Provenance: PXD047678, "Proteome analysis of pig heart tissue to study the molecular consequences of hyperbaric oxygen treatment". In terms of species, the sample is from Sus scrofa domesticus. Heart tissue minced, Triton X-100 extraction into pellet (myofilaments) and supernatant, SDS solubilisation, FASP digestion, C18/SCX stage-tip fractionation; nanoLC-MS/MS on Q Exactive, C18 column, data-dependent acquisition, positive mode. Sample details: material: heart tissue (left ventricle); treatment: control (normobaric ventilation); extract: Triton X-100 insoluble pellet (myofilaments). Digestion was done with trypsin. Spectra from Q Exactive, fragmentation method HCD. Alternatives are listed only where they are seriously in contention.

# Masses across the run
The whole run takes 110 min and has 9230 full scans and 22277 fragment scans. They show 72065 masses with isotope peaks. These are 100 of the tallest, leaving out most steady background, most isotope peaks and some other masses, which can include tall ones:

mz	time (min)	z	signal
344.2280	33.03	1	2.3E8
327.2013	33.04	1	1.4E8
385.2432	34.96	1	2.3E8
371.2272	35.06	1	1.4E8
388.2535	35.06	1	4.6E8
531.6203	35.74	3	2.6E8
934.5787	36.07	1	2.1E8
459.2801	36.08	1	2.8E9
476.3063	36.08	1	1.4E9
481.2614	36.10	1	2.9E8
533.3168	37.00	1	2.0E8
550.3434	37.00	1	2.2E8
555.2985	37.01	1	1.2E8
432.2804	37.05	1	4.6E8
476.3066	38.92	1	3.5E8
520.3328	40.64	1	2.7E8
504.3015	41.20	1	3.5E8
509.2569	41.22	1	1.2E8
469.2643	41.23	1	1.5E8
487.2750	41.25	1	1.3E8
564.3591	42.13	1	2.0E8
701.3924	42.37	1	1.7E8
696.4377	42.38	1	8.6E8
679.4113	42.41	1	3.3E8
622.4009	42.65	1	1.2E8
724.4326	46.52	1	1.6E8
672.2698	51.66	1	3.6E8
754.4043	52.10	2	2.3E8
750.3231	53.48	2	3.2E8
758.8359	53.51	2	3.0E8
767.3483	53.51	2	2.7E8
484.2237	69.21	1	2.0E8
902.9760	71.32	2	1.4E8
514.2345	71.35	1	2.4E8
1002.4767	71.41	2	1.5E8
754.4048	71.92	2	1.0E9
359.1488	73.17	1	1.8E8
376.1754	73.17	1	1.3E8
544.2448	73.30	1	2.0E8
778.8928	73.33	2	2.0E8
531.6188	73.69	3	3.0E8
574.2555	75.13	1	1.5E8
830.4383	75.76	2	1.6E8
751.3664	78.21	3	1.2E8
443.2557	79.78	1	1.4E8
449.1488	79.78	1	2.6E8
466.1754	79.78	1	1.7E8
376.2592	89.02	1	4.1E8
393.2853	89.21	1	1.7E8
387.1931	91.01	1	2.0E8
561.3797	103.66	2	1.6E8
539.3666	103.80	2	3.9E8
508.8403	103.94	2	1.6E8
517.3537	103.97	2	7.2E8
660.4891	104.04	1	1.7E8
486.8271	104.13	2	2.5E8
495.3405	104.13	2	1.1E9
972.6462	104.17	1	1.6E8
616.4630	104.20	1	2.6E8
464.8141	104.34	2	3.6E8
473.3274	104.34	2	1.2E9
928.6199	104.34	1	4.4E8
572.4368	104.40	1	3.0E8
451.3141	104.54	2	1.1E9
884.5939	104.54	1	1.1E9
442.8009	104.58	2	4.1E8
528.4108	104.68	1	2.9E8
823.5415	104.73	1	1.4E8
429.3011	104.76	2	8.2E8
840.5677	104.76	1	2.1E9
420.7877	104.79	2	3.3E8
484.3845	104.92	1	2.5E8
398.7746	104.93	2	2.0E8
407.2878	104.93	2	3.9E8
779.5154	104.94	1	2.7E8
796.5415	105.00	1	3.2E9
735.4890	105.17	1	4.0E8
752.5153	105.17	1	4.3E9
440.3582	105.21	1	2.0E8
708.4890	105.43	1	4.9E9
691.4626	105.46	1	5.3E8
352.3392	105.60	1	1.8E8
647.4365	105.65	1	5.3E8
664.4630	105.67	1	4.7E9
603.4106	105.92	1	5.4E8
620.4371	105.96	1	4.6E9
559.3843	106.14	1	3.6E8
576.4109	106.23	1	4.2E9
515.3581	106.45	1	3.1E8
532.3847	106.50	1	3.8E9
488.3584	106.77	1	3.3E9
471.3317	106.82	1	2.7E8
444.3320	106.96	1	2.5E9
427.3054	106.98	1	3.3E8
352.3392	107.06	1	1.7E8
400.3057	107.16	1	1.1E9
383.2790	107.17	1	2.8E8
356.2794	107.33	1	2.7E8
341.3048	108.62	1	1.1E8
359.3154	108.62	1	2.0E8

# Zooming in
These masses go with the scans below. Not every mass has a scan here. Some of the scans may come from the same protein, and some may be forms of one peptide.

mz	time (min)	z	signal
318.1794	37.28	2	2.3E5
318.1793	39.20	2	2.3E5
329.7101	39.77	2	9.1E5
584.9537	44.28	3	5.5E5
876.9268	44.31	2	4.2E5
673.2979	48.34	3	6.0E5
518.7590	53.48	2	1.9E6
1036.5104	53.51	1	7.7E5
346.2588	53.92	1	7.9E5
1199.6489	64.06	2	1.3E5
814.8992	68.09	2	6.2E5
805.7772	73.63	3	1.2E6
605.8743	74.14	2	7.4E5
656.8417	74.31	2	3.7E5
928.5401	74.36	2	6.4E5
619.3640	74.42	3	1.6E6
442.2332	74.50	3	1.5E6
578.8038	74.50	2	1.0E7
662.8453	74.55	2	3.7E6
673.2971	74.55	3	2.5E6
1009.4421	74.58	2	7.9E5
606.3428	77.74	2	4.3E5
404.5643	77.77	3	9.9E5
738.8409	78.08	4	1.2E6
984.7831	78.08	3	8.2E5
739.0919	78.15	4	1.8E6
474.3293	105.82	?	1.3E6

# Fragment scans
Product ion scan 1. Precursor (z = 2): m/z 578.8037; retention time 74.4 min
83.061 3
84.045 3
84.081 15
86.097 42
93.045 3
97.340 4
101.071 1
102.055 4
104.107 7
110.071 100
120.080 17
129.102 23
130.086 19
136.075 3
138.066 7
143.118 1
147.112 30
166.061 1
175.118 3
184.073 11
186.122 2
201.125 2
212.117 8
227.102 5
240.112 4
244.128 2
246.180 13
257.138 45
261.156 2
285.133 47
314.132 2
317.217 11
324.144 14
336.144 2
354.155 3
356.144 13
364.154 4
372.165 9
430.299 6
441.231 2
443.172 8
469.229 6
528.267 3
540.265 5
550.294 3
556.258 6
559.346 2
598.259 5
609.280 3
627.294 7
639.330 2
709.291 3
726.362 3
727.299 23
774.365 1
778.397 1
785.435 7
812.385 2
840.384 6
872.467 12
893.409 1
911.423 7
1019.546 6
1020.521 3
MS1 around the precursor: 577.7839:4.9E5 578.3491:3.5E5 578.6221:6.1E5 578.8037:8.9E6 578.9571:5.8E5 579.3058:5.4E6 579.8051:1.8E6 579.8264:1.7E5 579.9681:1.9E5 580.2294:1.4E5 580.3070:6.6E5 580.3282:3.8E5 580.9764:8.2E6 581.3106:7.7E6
Annotation:
y1+	147.11
y2+	246.18
y3+	317.22
y4+	430.30
y5+	559.35
y7+	785.44
y8+	872.47
b2+	285.13
b3+	372.17
b5+	598.26
b6+	727.30
b6++	364.15
b7+	840.38
b8+	911.42
y1-H2O+	129.10
y1-NH3+	130.09
b3-H2O+	354.16
b6-H2O+	709.29
b8-H2O+	893.41
a2+	257.14
a7+	812.39
internal PE	227.10
internal SPE	314.13
internal PEE	356.14
internal SPEE	443.17
internal PEEI	469.23
internal PEEIA	540.27
internal PEEIAV	639.33
imm(E-H2O)	84.05
imm(K-NH3)	84.08
imm(L/I)	86.10
imm(E)	102.06
imm(H)	110.07
imm(F)	120.08
Interpretation: HFSPEEIAVK (very high)
Source protein: Heat shock protein beta-6 (HSPB6, A0A4X1TIY7)

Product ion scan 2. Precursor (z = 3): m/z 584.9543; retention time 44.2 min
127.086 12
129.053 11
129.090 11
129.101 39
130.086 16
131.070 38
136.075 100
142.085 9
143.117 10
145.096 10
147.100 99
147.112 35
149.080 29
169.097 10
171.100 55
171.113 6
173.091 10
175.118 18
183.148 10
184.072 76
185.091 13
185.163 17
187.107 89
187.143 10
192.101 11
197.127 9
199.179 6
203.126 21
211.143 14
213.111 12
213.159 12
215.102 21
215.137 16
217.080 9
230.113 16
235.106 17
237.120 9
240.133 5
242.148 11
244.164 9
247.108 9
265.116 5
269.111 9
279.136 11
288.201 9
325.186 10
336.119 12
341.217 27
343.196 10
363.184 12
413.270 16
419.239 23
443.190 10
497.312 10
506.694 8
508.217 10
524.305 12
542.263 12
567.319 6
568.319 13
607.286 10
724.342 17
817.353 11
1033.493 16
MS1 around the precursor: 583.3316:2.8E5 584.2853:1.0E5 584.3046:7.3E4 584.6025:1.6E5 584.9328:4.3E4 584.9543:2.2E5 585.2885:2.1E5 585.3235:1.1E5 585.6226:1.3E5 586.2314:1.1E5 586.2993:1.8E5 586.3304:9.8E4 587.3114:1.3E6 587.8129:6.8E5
Annotation:
y1+	147.11
y3+	363.18
y6+	724.34
y9+	1033.49
b2+	215.10
y1-H2O+	129.10
y1-NH3+	130.09
y3-H2O++	173.09
a2+	187.11
internal TAG	230.11
internal AGI	242.15
internal TAGI	343.20
imm(Y)	136.08
Interpretation: DVYTAGIATHFVDSEK (high)
Source protein: 3-hydroxyisobutyryl-CoA hydrolase (HIBCH, A0A287BBF3)

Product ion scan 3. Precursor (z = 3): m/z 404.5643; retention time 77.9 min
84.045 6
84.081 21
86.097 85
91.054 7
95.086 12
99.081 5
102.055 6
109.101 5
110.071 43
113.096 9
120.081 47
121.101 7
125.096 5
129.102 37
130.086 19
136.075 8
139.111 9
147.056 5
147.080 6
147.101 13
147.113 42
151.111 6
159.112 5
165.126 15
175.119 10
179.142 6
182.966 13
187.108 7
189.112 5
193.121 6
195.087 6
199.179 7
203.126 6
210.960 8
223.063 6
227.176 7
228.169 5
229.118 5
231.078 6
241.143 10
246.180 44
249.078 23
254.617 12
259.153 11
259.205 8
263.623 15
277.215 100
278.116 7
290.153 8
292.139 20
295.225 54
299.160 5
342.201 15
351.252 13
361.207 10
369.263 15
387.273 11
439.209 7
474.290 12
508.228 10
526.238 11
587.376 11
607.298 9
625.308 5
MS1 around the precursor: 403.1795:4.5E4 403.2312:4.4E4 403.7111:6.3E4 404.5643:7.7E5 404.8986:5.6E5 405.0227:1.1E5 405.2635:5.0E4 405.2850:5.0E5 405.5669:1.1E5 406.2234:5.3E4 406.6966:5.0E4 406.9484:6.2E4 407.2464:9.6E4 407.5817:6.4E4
Annotation:
y1+	147.11
y2+	246.18
y3+	361.21
y4+	474.29
y5+	587.38
b3+	292.14
b4+	439.21
b5+	526.24
b5++	263.62
b6+	625.31
y1-H2O+	129.10
y1-NH3+	130.09
y2-H2O+	228.17
b5-H2O+	508.23
b5-H2O++	254.62
b6-H2O+	607.30
internal SV-CO	159.11
internal SV	187.11
internal GH	195.09
internal LL-CO	199.18
internal LL	227.18
internal LD	229.12
internal LLD	342.20
imm(K-NH3)	84.08
imm(L/I)	86.10
imm(H)	110.07
imm(F)	120.08
Interpretation: PGHFSVLLDVK (very high)
Source protein: Heat shock protein beta-6 (HSPB6, A0A4X1TIY7)

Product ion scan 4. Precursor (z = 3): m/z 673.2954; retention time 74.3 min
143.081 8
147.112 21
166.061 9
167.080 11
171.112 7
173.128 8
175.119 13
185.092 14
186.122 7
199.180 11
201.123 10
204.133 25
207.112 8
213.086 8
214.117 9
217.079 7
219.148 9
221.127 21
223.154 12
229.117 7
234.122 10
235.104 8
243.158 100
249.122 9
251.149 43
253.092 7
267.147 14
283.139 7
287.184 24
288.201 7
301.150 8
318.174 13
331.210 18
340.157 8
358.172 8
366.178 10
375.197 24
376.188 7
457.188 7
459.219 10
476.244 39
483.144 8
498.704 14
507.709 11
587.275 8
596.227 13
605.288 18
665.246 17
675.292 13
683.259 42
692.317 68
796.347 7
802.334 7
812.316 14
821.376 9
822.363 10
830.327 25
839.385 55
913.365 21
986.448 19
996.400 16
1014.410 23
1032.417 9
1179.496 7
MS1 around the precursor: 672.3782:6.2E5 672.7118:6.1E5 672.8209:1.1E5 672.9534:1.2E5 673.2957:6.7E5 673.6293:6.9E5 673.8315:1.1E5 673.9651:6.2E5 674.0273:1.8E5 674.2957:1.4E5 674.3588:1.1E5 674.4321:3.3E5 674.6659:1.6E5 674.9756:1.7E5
Annotation:
y1+	147.11
y2+	204.13
y3+	318.17
y4+	375.20
y5+	476.24
y6+	605.29
y7+	692.32
y8+	839.39
y9+	986.45
b2+	251.15
b3+	366.18
b5+	596.23
b6+	683.26
b7+	830.33
b9+	1032.42
b10+	1179.50
y2-H2O+	186.12
y3-NH3+	301.15
y4-NH3+	358.17
y5-NH3+	459.22
y6-H2O+	587.28
y7-NH3+	675.29
y8-H2O+	821.38
y8-NH3+	822.36
b6-H2O+	665.25
b7-H2O+	812.32
b8-H2O+	913.37
b8-H2O++	457.19
b9-H2O+	1014.41
b9-H2O++	507.71
a2+	223.15
a7+	802.33
internal SF-CO	207.11
internal SE	217.08
internal FT-CO	221.13
internal SF	235.10
internal FT	249.12
internal HD	253.09
internal HDDD	483.14
Interpretation: LHDDDSFTTFFSETGNGK (very high)
Source protein: a variant or close relative of Tubulin alpha-1A chain (TUBA1A, P02550)

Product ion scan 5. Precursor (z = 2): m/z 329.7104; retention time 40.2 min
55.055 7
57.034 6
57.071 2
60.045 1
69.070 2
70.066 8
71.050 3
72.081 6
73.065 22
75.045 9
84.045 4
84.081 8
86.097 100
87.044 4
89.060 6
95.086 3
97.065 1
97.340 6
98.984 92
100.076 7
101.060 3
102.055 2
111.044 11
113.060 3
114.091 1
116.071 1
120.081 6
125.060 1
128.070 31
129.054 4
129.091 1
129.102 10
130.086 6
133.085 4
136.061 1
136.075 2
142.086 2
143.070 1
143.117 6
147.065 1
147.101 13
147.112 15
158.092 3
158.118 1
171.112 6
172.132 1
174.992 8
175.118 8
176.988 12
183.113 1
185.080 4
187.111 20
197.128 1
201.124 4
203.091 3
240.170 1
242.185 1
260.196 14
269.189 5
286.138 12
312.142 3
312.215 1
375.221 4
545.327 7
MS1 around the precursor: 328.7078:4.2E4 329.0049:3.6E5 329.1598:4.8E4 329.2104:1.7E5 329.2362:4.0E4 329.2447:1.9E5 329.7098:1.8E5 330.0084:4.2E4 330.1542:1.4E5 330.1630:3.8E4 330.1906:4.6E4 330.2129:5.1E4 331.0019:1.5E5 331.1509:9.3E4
Annotation:
b2+	187.11
y1-H2O+	114.09
y2-H2O+	171.11
imm(S)	60.05
imm(V)	72.08
imm(L/I)	86.10
Interpretation: VSLLGGL (very low)
Source protein: Cell cycle and apoptosis regulator protein 2 (A0A480SB47), if the peptide is right

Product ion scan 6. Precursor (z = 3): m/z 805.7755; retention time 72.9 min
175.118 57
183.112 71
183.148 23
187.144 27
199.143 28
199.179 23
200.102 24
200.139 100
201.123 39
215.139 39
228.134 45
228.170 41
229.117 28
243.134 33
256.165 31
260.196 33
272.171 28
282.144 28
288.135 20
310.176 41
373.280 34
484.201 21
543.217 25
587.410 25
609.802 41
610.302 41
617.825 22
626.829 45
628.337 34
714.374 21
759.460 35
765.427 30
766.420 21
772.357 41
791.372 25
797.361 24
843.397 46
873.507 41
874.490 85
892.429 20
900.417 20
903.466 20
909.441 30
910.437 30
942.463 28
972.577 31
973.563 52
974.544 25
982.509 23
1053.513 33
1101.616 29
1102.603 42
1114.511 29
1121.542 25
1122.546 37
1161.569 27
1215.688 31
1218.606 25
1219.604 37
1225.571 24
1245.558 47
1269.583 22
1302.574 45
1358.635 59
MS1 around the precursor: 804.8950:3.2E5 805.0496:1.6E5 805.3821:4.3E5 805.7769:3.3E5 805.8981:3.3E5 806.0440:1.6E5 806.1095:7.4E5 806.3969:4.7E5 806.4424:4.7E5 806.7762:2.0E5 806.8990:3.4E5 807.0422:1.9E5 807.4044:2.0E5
Annotation:
y2+	260.20
y3+	373.28
y3++	187.14
y5+	587.41
y7+	759.46
y8+	873.51
y9+	972.58
y10+	1101.62
b2+	228.13
b3-NH3+	282.14
b5-NH3+	543.22
b7-NH3+	772.36
a2+	200.14
Interpretation: QVANM(ox)TKPTTIIEVNGDTIIIK (high)
Source protein: Fatty acid-binding protein, heart (FABP3, O02772)

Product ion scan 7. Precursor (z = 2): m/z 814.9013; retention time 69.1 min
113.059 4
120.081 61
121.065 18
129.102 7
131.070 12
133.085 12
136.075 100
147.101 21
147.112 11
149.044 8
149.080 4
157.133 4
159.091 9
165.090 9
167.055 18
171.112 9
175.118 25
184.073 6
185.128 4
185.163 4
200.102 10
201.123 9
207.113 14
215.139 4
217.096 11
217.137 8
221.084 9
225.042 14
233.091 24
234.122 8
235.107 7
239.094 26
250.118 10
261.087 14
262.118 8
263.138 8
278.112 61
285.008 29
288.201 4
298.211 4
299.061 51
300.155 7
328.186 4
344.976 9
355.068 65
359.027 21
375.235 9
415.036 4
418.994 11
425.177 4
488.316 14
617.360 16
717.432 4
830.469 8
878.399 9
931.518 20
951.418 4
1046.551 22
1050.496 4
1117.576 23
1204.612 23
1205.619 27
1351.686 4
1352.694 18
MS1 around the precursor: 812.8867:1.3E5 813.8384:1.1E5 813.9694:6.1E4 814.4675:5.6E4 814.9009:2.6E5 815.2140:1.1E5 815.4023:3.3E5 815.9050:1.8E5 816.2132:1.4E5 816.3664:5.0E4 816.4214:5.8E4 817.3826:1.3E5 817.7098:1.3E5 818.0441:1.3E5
Annotation:
y1+	175.12
y2+	288.20
y3+	375.24
y4+	488.32
y5+	617.36
y7+	830.47
y8+	931.52
y9+	1046.55
y10+	1117.58
y11+	1204.61
y12+	1351.69
b2+	278.11
b3+	425.18
b2-NH3+	261.09
a2+	250.12
internal LS	201.12
internal FS-CO	207.11
internal FS-H2O	217.10
internal NF-CO	234.12
internal FS	235.11
internal NF	262.12
imm(F)	120.08
imm(Y)	136.08
y11+ isotope	1205.62
Interpretation: YNFSADTNVELSLR (very high)
Source protein: Sorbin and SH3 domain containing 2 (A0A8D1EKN5)

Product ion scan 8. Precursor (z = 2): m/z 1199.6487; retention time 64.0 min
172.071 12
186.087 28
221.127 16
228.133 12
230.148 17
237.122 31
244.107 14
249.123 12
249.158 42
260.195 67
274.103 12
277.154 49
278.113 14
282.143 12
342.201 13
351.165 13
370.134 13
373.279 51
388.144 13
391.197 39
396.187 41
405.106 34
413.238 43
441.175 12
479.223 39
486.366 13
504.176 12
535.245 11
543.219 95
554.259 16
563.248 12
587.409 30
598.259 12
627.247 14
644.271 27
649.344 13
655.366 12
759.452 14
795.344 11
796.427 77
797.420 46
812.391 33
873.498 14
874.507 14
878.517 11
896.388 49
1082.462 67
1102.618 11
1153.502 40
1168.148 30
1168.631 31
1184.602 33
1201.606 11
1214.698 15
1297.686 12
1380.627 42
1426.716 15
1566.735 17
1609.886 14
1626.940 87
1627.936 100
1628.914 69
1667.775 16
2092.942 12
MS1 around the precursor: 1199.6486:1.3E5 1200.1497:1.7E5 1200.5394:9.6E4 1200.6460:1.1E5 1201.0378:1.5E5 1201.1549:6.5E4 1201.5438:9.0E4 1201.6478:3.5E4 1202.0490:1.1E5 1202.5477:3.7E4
Compared with scan 6, the neutral mass is about 17.02 Da lighter. Recurring here: scan 6's y2+, y3+, y5+, y7+ and y8+.
Annotation:
y2+	260.20
y3+	373.28
y4+	486.37
y5+	587.41
y7+	759.45
y8+	873.50
y11+	1214.70
y15+	1626.94
b3+	282.14
b4+	396.19
b5+	543.22
b6+	644.27
b11+	1184.60
b12+	1297.69
b12++	649.34
b13+	1426.72
y15-NH3+	1609.89
b5-CH4SO+	479.22
b6-NH3+	627.25
internal GDT	274.10
internal IEV	342.20
internal NGDT	388.14
internal PTTI	413.24
internal PTTIIE	655.37
y8+ isotope	874.51
y15+ isotope	1627.94
Interpretation: (pyro)-QVANM(ox)TKPTTIIEVNGDTIIIK (very high)
Source protein: Fatty acid-binding protein, heart (FABP3, O02772)

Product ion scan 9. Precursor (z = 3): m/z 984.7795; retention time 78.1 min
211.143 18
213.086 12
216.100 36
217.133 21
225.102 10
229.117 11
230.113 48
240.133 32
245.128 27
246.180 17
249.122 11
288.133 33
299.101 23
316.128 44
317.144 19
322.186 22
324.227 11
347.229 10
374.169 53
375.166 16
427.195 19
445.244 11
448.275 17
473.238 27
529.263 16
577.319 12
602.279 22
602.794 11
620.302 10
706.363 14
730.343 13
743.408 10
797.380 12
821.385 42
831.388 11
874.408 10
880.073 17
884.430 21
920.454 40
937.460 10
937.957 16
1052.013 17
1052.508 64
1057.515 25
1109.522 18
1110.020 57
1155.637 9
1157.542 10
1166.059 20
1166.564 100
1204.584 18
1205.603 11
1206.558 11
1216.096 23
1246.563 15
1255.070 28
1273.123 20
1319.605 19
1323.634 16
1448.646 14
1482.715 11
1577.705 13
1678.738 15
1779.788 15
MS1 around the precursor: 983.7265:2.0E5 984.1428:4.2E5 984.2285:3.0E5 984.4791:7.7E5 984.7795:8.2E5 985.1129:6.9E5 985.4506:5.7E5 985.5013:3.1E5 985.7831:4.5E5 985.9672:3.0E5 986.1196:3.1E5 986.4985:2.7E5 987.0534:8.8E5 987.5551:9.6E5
Annotation:
y2+	246.18
y3+	347.23
y4+	448.28
y5+	577.32
y6+	706.36
y7+	821.39
y8+	920.45
y9+	1057.52
y9++	529.26
y10+	1204.58
y10++	602.79
y11+	1319.61
y12+	1448.65
y13+	1577.71
y14+	1678.74
y15+	1779.79
y21++	1255.07
b2+	316.13
y21-NH3++	1246.56
b3-NH3+	427.20
a2+	288.13
internal PFE	374.17
internal PFEV	473.24
internal PFEVE	602.28
internal PFEVEQ	730.34
Interpretation: WEKPFEVEQTTEEDFHVDEETTVK (high)
Source protein: Alpha-1-antitrypsin (SERPINA1, P50447)

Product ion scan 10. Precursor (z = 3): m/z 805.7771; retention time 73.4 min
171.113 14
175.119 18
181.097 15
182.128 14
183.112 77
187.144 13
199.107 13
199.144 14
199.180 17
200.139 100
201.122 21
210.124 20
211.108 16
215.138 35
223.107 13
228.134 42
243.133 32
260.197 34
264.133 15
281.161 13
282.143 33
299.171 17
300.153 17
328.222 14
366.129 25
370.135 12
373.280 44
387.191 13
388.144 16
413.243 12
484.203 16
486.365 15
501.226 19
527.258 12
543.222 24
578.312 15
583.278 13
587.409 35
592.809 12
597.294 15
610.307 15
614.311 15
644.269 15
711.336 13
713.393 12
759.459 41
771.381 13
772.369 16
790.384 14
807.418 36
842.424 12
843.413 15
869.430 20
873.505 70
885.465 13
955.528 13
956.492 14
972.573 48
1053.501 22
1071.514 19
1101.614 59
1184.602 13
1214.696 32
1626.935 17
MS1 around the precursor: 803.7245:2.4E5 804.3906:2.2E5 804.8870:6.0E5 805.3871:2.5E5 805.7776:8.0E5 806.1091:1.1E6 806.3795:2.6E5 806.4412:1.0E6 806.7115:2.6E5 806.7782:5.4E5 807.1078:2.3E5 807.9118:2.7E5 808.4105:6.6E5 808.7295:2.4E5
Same precursor as scan 6. The peaks in common include that scan's y2+, y3+, y3++, y5+, y7+, y8+, y9+ and y10+.
Annotation:
y2+	260.20
y3+	373.28
y3++	187.14
y4+	486.37
y5+	587.41
y7+	759.46
y8+	873.51
y9+	972.57
y10+	1101.61
y11+	1214.70
y15+	1626.94
b2+	228.13
b3+	299.17
b2-H2O+	210.12
b2-NH3+	211.11
b3-H2O+	281.16
b3-NH3+	282.14
b5-NH3+	543.22
b6-CH4SO+	597.29
b6-NH3+	644.27
b7-H2O+	771.38
b7-NH3+	772.37
b10-NH3+	1071.51
b11-NH3+	1184.60
a2+	200.14
internal VA	171.11
internal PT-H2O	181.10
internal PT	199.11
internal TI	215.14
internal IE	243.13
internal PTT	300.15
internal TII	328.22
internal NGDT	388.14
Interpretation: QVANM(ox)TKPTTIIEVNGDTIIIK (very high)
Source protein: Fatty acid-binding protein, heart (FABP3, O02772)

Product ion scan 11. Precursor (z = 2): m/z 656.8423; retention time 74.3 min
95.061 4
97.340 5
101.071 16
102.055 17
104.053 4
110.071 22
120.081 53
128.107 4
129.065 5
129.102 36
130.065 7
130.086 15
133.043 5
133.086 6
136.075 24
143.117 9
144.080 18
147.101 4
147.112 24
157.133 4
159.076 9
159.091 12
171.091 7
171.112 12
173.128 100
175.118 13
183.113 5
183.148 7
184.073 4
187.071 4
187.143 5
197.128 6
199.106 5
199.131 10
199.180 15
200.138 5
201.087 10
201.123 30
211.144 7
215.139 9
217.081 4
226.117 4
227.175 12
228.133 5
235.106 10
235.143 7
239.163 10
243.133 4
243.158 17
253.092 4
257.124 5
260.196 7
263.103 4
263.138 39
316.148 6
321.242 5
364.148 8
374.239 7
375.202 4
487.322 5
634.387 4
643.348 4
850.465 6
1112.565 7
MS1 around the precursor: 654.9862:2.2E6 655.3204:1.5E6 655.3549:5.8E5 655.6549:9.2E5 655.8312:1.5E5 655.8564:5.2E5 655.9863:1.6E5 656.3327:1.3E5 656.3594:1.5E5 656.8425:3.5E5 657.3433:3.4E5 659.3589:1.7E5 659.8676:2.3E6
Annotation:
y1+	147.11
y2+	260.20
y3+	374.24
y4+	487.32
y5+	634.39
y7+	850.47
y9+	1112.57
b2+	201.12
b3+	316.15
y1-H2O+	129.10
y1-NH3+	130.09
b2-H2O+	183.11
a2+	173.13
internal FSE	364.15
internal FLN	375.20
imm(E)	102.06
imm(F)	120.08
Interpretation: TVDFSEFLNIK (very high)
Source protein: Integrin beta-1-binding protein 2 (ITGB1BP2, Q462R2)

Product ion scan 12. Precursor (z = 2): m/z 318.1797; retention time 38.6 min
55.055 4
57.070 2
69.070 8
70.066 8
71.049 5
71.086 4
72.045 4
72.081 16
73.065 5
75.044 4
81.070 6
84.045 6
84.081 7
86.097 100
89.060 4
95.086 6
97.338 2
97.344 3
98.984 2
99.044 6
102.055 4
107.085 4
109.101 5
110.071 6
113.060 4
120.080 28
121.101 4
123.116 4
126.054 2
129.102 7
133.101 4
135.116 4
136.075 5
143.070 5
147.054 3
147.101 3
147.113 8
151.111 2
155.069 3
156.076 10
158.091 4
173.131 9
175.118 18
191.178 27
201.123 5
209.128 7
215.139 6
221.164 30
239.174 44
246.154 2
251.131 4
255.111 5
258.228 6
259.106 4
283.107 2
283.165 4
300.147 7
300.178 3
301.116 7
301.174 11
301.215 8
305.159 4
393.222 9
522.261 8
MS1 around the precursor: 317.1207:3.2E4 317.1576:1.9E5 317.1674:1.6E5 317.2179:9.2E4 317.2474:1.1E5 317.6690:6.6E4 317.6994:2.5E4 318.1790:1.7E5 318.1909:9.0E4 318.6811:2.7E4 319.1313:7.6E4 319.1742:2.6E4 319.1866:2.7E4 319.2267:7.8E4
Annotation:
y1+	147.11
y6+	522.26
y1-H2O+	129.10
imm(K-NH3)	84.08
imm(L/I)	86.10
imm(F)	120.08
Interpretation: LGGGGFK (moderate)
Source protein: Oligodendrocyte transcription factor 2 (OLIG2, A0A4X1U2T1), if the peptide is right

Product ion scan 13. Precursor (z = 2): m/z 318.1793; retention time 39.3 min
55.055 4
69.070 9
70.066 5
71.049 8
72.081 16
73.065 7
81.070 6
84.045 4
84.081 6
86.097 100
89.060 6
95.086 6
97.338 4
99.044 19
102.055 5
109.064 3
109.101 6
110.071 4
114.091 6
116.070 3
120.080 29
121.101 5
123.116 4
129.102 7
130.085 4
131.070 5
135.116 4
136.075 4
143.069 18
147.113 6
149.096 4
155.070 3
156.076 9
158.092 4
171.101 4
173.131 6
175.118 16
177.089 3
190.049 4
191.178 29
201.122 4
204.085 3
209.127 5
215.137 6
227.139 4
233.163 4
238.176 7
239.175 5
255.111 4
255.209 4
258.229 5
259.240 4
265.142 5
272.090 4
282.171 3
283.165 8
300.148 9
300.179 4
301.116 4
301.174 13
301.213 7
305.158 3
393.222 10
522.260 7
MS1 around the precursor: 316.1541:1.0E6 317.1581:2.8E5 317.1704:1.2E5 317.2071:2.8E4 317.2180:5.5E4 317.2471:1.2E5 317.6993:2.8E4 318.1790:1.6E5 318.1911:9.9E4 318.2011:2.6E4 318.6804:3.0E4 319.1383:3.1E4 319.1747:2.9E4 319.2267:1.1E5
Annotation:
y1+	147.11
y6+	522.26
y1-H2O+	129.10
y1-NH3+	130.09
imm(K-NH3)	84.08
imm(L/I)	86.10
imm(F)	120.08
Interpretation: LGGGGFK (high)
Source protein: Oligodendrocyte transcription factor 2 (OLIG2, A0A4X1U2T1)

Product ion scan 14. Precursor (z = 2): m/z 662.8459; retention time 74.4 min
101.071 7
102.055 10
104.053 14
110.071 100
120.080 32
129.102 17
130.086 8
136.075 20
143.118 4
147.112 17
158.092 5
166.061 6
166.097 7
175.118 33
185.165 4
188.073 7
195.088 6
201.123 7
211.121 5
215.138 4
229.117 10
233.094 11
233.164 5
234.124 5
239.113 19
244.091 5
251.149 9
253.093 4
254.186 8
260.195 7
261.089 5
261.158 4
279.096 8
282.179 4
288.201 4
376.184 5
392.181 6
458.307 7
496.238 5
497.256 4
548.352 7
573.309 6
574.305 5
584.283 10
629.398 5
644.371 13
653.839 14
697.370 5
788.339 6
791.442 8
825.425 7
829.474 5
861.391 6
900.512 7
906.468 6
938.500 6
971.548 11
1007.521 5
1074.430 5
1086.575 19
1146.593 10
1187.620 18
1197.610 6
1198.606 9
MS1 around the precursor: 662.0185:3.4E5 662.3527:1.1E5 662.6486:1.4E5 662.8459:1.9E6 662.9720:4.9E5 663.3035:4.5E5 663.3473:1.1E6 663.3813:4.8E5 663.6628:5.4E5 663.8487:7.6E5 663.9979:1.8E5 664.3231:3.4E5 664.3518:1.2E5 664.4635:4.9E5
Annotation:
y1+	175.12
y5+	629.40
y7+	829.47
y8+	900.51
y9+	971.55
y10+	1086.58
y11+	1187.62
b2+	239.11
y1-NH3+	158.09
a2+	211.12
prec-H2O++	653.84
imm(E)	102.06
imm(H)	110.07
Interpretation: HTDAAAEVLLER (very high)
Source protein: 3-hydroxyisobutyryl-CoA hydrolase (HIBCH, A0A287BBF3)
Likely interfering peptide: MEGDLNEMEIQLSHANR/3 at m/z 662.97, with b2+ 261.09, y4+ 497.26, y5+ 584.28, y6+ 697.37, y7+ 825.43

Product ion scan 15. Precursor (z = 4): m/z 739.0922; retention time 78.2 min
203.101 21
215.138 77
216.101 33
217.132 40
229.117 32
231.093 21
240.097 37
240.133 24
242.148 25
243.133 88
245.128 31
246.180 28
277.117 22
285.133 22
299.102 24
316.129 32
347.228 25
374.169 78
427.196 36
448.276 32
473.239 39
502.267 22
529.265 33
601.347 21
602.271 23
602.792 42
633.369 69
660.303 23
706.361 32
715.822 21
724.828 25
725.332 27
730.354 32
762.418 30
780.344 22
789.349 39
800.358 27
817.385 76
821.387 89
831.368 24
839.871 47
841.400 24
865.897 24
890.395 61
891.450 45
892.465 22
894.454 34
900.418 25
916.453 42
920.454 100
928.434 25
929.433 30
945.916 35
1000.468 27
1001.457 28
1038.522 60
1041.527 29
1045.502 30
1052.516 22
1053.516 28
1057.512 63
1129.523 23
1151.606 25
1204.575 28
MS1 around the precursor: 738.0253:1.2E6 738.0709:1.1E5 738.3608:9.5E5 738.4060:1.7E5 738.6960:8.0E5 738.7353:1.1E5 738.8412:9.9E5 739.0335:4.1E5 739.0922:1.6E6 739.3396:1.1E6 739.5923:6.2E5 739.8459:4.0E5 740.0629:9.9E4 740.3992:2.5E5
Annotation:
y2+	246.18
y3+	347.23
y4+	448.28
y6+	706.36
y7+	821.39
y8+	920.45
y9+	1057.51
y9++	529.27
y10+	1204.58
y10++	602.79
y11++	660.30
y12++	724.83
y13++	789.35
y14++	839.87
y15++	890.40
b2+	316.13
b6+	817.39
b7+	916.45
b8+	1045.50
y12-H2O++	715.82
y13-H2O++	780.34
y14-NH3++	831.37
y16-NH3++	945.92
b3-NH3+	427.20
b6-NH3+	800.36
internal TT	203.10
internal PF-CO	217.13
internal EV	229.12
internal PF	245.13
internal FE	277.12
internal FH	285.13
internal PFE	374.17
internal PFEV	473.24
internal EKPF	502.27
y12++ isotope	725.33
Interpretation: WEKPFEVEQTTEEDFHVDEETTVK picked at isotope +1 (very high)
Source protein: Alpha-1-antitrypsin (SERPINA1, P50447)

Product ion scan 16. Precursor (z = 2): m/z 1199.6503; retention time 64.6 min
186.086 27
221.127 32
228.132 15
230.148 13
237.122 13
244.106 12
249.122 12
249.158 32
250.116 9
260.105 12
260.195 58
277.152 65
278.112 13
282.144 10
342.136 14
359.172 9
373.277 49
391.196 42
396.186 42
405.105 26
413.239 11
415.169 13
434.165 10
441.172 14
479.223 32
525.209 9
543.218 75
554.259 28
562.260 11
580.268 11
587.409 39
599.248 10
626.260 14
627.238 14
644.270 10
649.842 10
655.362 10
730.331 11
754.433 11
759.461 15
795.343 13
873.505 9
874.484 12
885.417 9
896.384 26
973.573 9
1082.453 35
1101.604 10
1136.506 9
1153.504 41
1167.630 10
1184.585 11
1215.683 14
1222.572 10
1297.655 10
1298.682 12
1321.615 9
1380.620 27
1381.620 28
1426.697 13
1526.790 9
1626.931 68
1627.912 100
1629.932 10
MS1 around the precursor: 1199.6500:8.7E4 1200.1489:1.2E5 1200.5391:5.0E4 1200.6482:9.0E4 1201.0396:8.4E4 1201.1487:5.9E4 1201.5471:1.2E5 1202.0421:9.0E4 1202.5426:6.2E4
The same precursor as scan 8. Shared peaks include scan 8's b11+, b13+, y2+, y3+, y5+, y7+, y8+ and y15+.
Annotation:
y2+	260.20
y3+	373.28
y5+	587.41
y7+	759.46
y8+	873.51
y10+	1101.60
y15+	1626.93
b3+	282.14
b4+	396.19
b5+	543.22
b6+	644.27
b11+	1184.59
b12+	1297.66
b13+	1426.70
b5-CH4SO+	479.22
b5-H2O+	525.21
b6-CH4SO+	580.27
b6-H2O+	626.26
b6-NH3+	627.24
internal PTTI	413.24
internal ANM(ox)T	434.17
internal PTTIIE	655.36
Interpretation: (pyro)-QVANM(ox)TKPTTIIEVNGDTIIIK (very high)
Source protein: Fatty acid-binding protein, heart (FABP3, O02772)

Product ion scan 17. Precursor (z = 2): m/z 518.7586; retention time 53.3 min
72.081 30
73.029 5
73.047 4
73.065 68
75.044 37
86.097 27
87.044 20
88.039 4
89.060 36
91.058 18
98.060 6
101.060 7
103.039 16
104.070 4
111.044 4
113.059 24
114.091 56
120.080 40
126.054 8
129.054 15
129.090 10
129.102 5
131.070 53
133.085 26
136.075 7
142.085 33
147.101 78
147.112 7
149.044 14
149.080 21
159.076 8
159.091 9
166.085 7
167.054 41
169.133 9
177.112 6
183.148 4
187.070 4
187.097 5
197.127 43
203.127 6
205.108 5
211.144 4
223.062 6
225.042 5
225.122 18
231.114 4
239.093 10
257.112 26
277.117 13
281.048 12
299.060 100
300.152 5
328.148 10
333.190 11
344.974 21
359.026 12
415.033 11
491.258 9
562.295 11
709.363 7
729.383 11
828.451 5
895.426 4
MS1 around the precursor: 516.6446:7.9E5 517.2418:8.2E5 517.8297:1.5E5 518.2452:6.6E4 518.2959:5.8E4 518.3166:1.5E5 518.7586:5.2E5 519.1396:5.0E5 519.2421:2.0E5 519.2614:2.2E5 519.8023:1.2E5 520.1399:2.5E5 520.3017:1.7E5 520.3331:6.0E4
Annotation:
y1+	147.11
y2+	333.19
y4+	491.26
y5+	562.30
y6+	709.36
y8+	895.43
b1+	142.09
b2+	257.11
b3+	328.15
y1-H2O+	129.10
a1+	114.09
a3+	300.15
imm(V)	72.08
imm(D)	88.04
imm(F)	120.08
imm(W)	159.09
Interpretation: (ac)-VDAFAGTWK (very high)
Source protein: Fatty acid-binding protein, heart (FABP3, O02772)

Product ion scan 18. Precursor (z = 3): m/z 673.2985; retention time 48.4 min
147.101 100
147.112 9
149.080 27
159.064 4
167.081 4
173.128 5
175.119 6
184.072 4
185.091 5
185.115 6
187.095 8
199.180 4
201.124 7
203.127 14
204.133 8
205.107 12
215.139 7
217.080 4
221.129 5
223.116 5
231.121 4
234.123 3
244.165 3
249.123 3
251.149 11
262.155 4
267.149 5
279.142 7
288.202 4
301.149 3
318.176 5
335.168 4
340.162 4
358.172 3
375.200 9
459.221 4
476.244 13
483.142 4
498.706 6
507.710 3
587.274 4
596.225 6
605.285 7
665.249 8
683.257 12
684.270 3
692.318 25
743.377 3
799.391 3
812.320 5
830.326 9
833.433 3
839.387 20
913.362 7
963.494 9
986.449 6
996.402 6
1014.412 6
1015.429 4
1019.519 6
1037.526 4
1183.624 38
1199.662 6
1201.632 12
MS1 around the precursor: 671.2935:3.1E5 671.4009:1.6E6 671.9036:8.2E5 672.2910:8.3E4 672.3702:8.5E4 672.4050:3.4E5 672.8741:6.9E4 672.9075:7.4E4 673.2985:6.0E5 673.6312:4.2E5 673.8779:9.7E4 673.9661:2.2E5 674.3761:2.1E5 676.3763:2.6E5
Same precursor as scan 4, but 26 min earlier. The peaks in common include that scan's y2+, y3+, y4+, y5+, y6+, y7+, y8+ and y9+.
Annotation:
y1+	147.11
y2+	204.13
y3+	318.18
y4+	375.20
y5+	476.24
y6+	605.29
y7+	692.32
y8+	839.39
y9+	986.45
b2+	251.15
b5+	596.23
b6+	683.26
b7+	830.33
y3-NH3+	301.15
y4-NH3+	358.17
y5-NH3+	459.22
y6-H2O+	587.27
b6-H2O+	665.25
b7-H2O+	812.32
b8-H2O+	913.36
b9-H2O+	1014.41
b9-H2O++	507.71
internal HDDD	483.14
Interpretation: LHDDDSFTTFFSETGNGK (very high)
Source protein: a variant or close relative of Tubulin alpha-1A chain (TUBA1A, P02550)

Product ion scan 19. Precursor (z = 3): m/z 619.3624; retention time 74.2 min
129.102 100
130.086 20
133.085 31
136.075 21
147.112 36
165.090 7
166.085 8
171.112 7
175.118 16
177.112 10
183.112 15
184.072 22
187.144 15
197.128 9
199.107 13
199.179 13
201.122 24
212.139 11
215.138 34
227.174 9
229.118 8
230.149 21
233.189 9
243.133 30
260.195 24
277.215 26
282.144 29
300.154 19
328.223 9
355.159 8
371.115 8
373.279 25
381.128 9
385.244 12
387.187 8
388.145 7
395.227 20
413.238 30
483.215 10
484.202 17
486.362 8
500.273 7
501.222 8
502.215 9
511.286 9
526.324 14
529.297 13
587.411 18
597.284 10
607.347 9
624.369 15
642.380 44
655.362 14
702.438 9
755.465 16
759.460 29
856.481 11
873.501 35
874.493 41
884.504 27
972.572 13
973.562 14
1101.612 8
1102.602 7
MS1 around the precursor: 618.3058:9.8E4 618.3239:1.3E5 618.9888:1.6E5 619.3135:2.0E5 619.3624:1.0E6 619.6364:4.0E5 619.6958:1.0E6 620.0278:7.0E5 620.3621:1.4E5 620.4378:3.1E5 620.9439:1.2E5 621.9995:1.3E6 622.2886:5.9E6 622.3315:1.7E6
Against scan 6, the neutral mass is about 559.24 Da lighter. The peaks in common include scan 6's y2+, y3+, y3++, y5+, y7+, y8+, y9+ and y10+.
Annotation:
y1+	147.11
y2+	260.20
y3+	373.28
y3++	187.14
y4+	486.36
y5+	587.41
y6+	702.44
y7+	759.46
y8+	873.50
y9+	972.57
y10+	1101.61
b2+	230.15
b5+	529.30
b6+	642.38
b7+	755.47
b8+	884.50
y1-H2O+	129.10
y1-NH3+	130.09
y8-NH3+	856.48
b2-H2O+	212.14
b5-H2O+	511.29
b6-H2O+	624.37
internal PTT-H2O	282.14
internal PTT	300.15
internal TII	328.22
internal GDTI	387.19
internal NGDT	388.15
internal PTTI	413.24
internal PTTII	526.32
internal PTTIIE	655.36
Interpretation: TKPTTIIEVNGDTIIIK (very high)
Source protein: Fatty acid-binding protein, heart (FABP3, O02772)

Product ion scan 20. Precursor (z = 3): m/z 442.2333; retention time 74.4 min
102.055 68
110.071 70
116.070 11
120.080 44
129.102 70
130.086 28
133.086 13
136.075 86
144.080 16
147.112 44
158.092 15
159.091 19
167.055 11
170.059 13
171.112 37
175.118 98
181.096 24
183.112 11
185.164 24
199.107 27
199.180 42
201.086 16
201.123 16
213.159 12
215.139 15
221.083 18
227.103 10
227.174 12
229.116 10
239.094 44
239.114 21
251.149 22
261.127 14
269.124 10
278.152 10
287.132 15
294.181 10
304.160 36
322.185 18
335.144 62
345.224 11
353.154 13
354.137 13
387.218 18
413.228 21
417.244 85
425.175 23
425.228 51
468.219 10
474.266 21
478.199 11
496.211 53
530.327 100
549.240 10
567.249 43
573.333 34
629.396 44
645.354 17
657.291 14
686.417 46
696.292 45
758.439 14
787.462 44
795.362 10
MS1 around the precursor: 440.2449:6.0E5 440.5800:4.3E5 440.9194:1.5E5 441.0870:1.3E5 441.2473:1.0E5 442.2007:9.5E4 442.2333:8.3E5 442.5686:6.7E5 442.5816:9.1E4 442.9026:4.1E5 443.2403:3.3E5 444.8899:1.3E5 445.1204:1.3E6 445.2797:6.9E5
Same neutral mass as scan 14, in a different charge state and at about the same time. The peaks in common include that scan's b2+, y1+ and y5+.
Annotation:
y1+	175.12
y2+	304.16
y3+	417.24
y4+	530.33
y5+	629.40
y6+	758.44
b2+	239.11
b3+	354.14
b4+	425.18
b5+	496.21
b6+	567.25
b7+	696.29
b8+	795.36
y1-NH3+	158.09
y2-NH3+	287.13
b5-H2O+	478.20
b6-H2O+	549.24
a5+	468.22
imm(E)	102.06
imm(H)	110.07
Interpretation: HTDAAAEVLLER (very high)
Source protein: 3-hydroxyisobutyryl-CoA hydrolase (HIBCH, A0A287BBF3)

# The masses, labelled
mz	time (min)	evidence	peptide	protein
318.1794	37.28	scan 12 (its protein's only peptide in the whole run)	LGGGGFK (uncertain)	OLIG2, if the peptide is right (rests on one peptide)
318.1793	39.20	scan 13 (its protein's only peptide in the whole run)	LGGGGFK	OLIG2 (rests on one peptide)
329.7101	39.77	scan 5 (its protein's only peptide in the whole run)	VSLLGGL (only a guess)	Cell cycle and apoptosis regulator protein 2 (A0A480SB47), if the peptide is right (rests on one peptide)
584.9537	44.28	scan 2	DVYTAGIATHFVDSEK	HIBCH
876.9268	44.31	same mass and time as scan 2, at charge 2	DVYTAGIATHFVDSEK	HIBCH
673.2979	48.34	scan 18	LHDDDSFTTFFSETGNGK	a variant or close relative of TUBA1A
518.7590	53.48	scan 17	(ac)-VDAFAGTWK	FABP3
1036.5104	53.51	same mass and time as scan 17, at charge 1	(ac)-VDAFAGTWK	FABP3
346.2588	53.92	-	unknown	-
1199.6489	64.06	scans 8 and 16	(pyro)-QVANM(ox)TKPTTIIEVNGDTIIIK	FABP3
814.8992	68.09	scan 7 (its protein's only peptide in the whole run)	YNFSADTNVELSLR	Sorbin and SH3 domain containing 2 (A0A8D1EKN5) (rests on one peptide)
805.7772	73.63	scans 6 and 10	QVANM(ox)TKPTTIIEVNGDTIIIK	FABP3
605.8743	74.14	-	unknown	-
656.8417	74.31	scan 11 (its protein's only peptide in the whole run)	TVDFSEFLNIK	ITGB1BP2 (rests on one peptide)
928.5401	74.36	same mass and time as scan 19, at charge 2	TKPTTIIEVNGDTIIIK	FABP3
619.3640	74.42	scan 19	TKPTTIIEVNGDTIIIK	FABP3
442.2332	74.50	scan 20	HTDAAAEVLLER	HIBCH
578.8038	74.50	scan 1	HFSPEEIAVK	HSPB6
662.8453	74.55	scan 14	HTDAAAEVLLER	HIBCH
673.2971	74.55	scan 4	LHDDDSFTTFFSETGNGK	a variant or close relative of TUBA1A
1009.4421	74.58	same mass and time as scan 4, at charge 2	LHDDDSFTTFFSETGNGK	a variant or close relative of TUBA1A
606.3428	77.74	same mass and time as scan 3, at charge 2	PGHFSVLLDVK	HSPB6
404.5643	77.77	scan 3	PGHFSVLLDVK	HSPB6
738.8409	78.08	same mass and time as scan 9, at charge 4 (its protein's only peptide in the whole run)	WEKPFEVEQTTEEDFHVDEETTVK	SERPINA1 (rests on one peptide)
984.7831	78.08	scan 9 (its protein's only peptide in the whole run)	WEKPFEVEQTTEEDFHVDEETTVK	SERPINA1 (rests on one peptide)
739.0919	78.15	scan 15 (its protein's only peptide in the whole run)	WEKPFEVEQTTEEDFHVDEETTVK picked at isotope +1	SERPINA1 (rests on one peptide)
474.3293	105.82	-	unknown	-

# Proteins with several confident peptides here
- Scans 1 and 3: 2 peptides of Heat shock protein beta-6 (HSPB6, A0A4X1TIY7). These scans cover residues 71-91 of its 163 residues.
- Scans 2, 14 and 20: 2 peptides of 3-hydroxyisobutyryl-CoA hydrolase (HIBCH, A0A287BBF3). These scans cover residues 31-42 and 206-221 of its 389 residues.
- Scans 6, 8, 10, 16, 17 and 19: 3 peptides of Fatty acid-binding protein, heart (FABP3, O02772). These scans cover residues 2-10 and 32-53 of its 133 residues.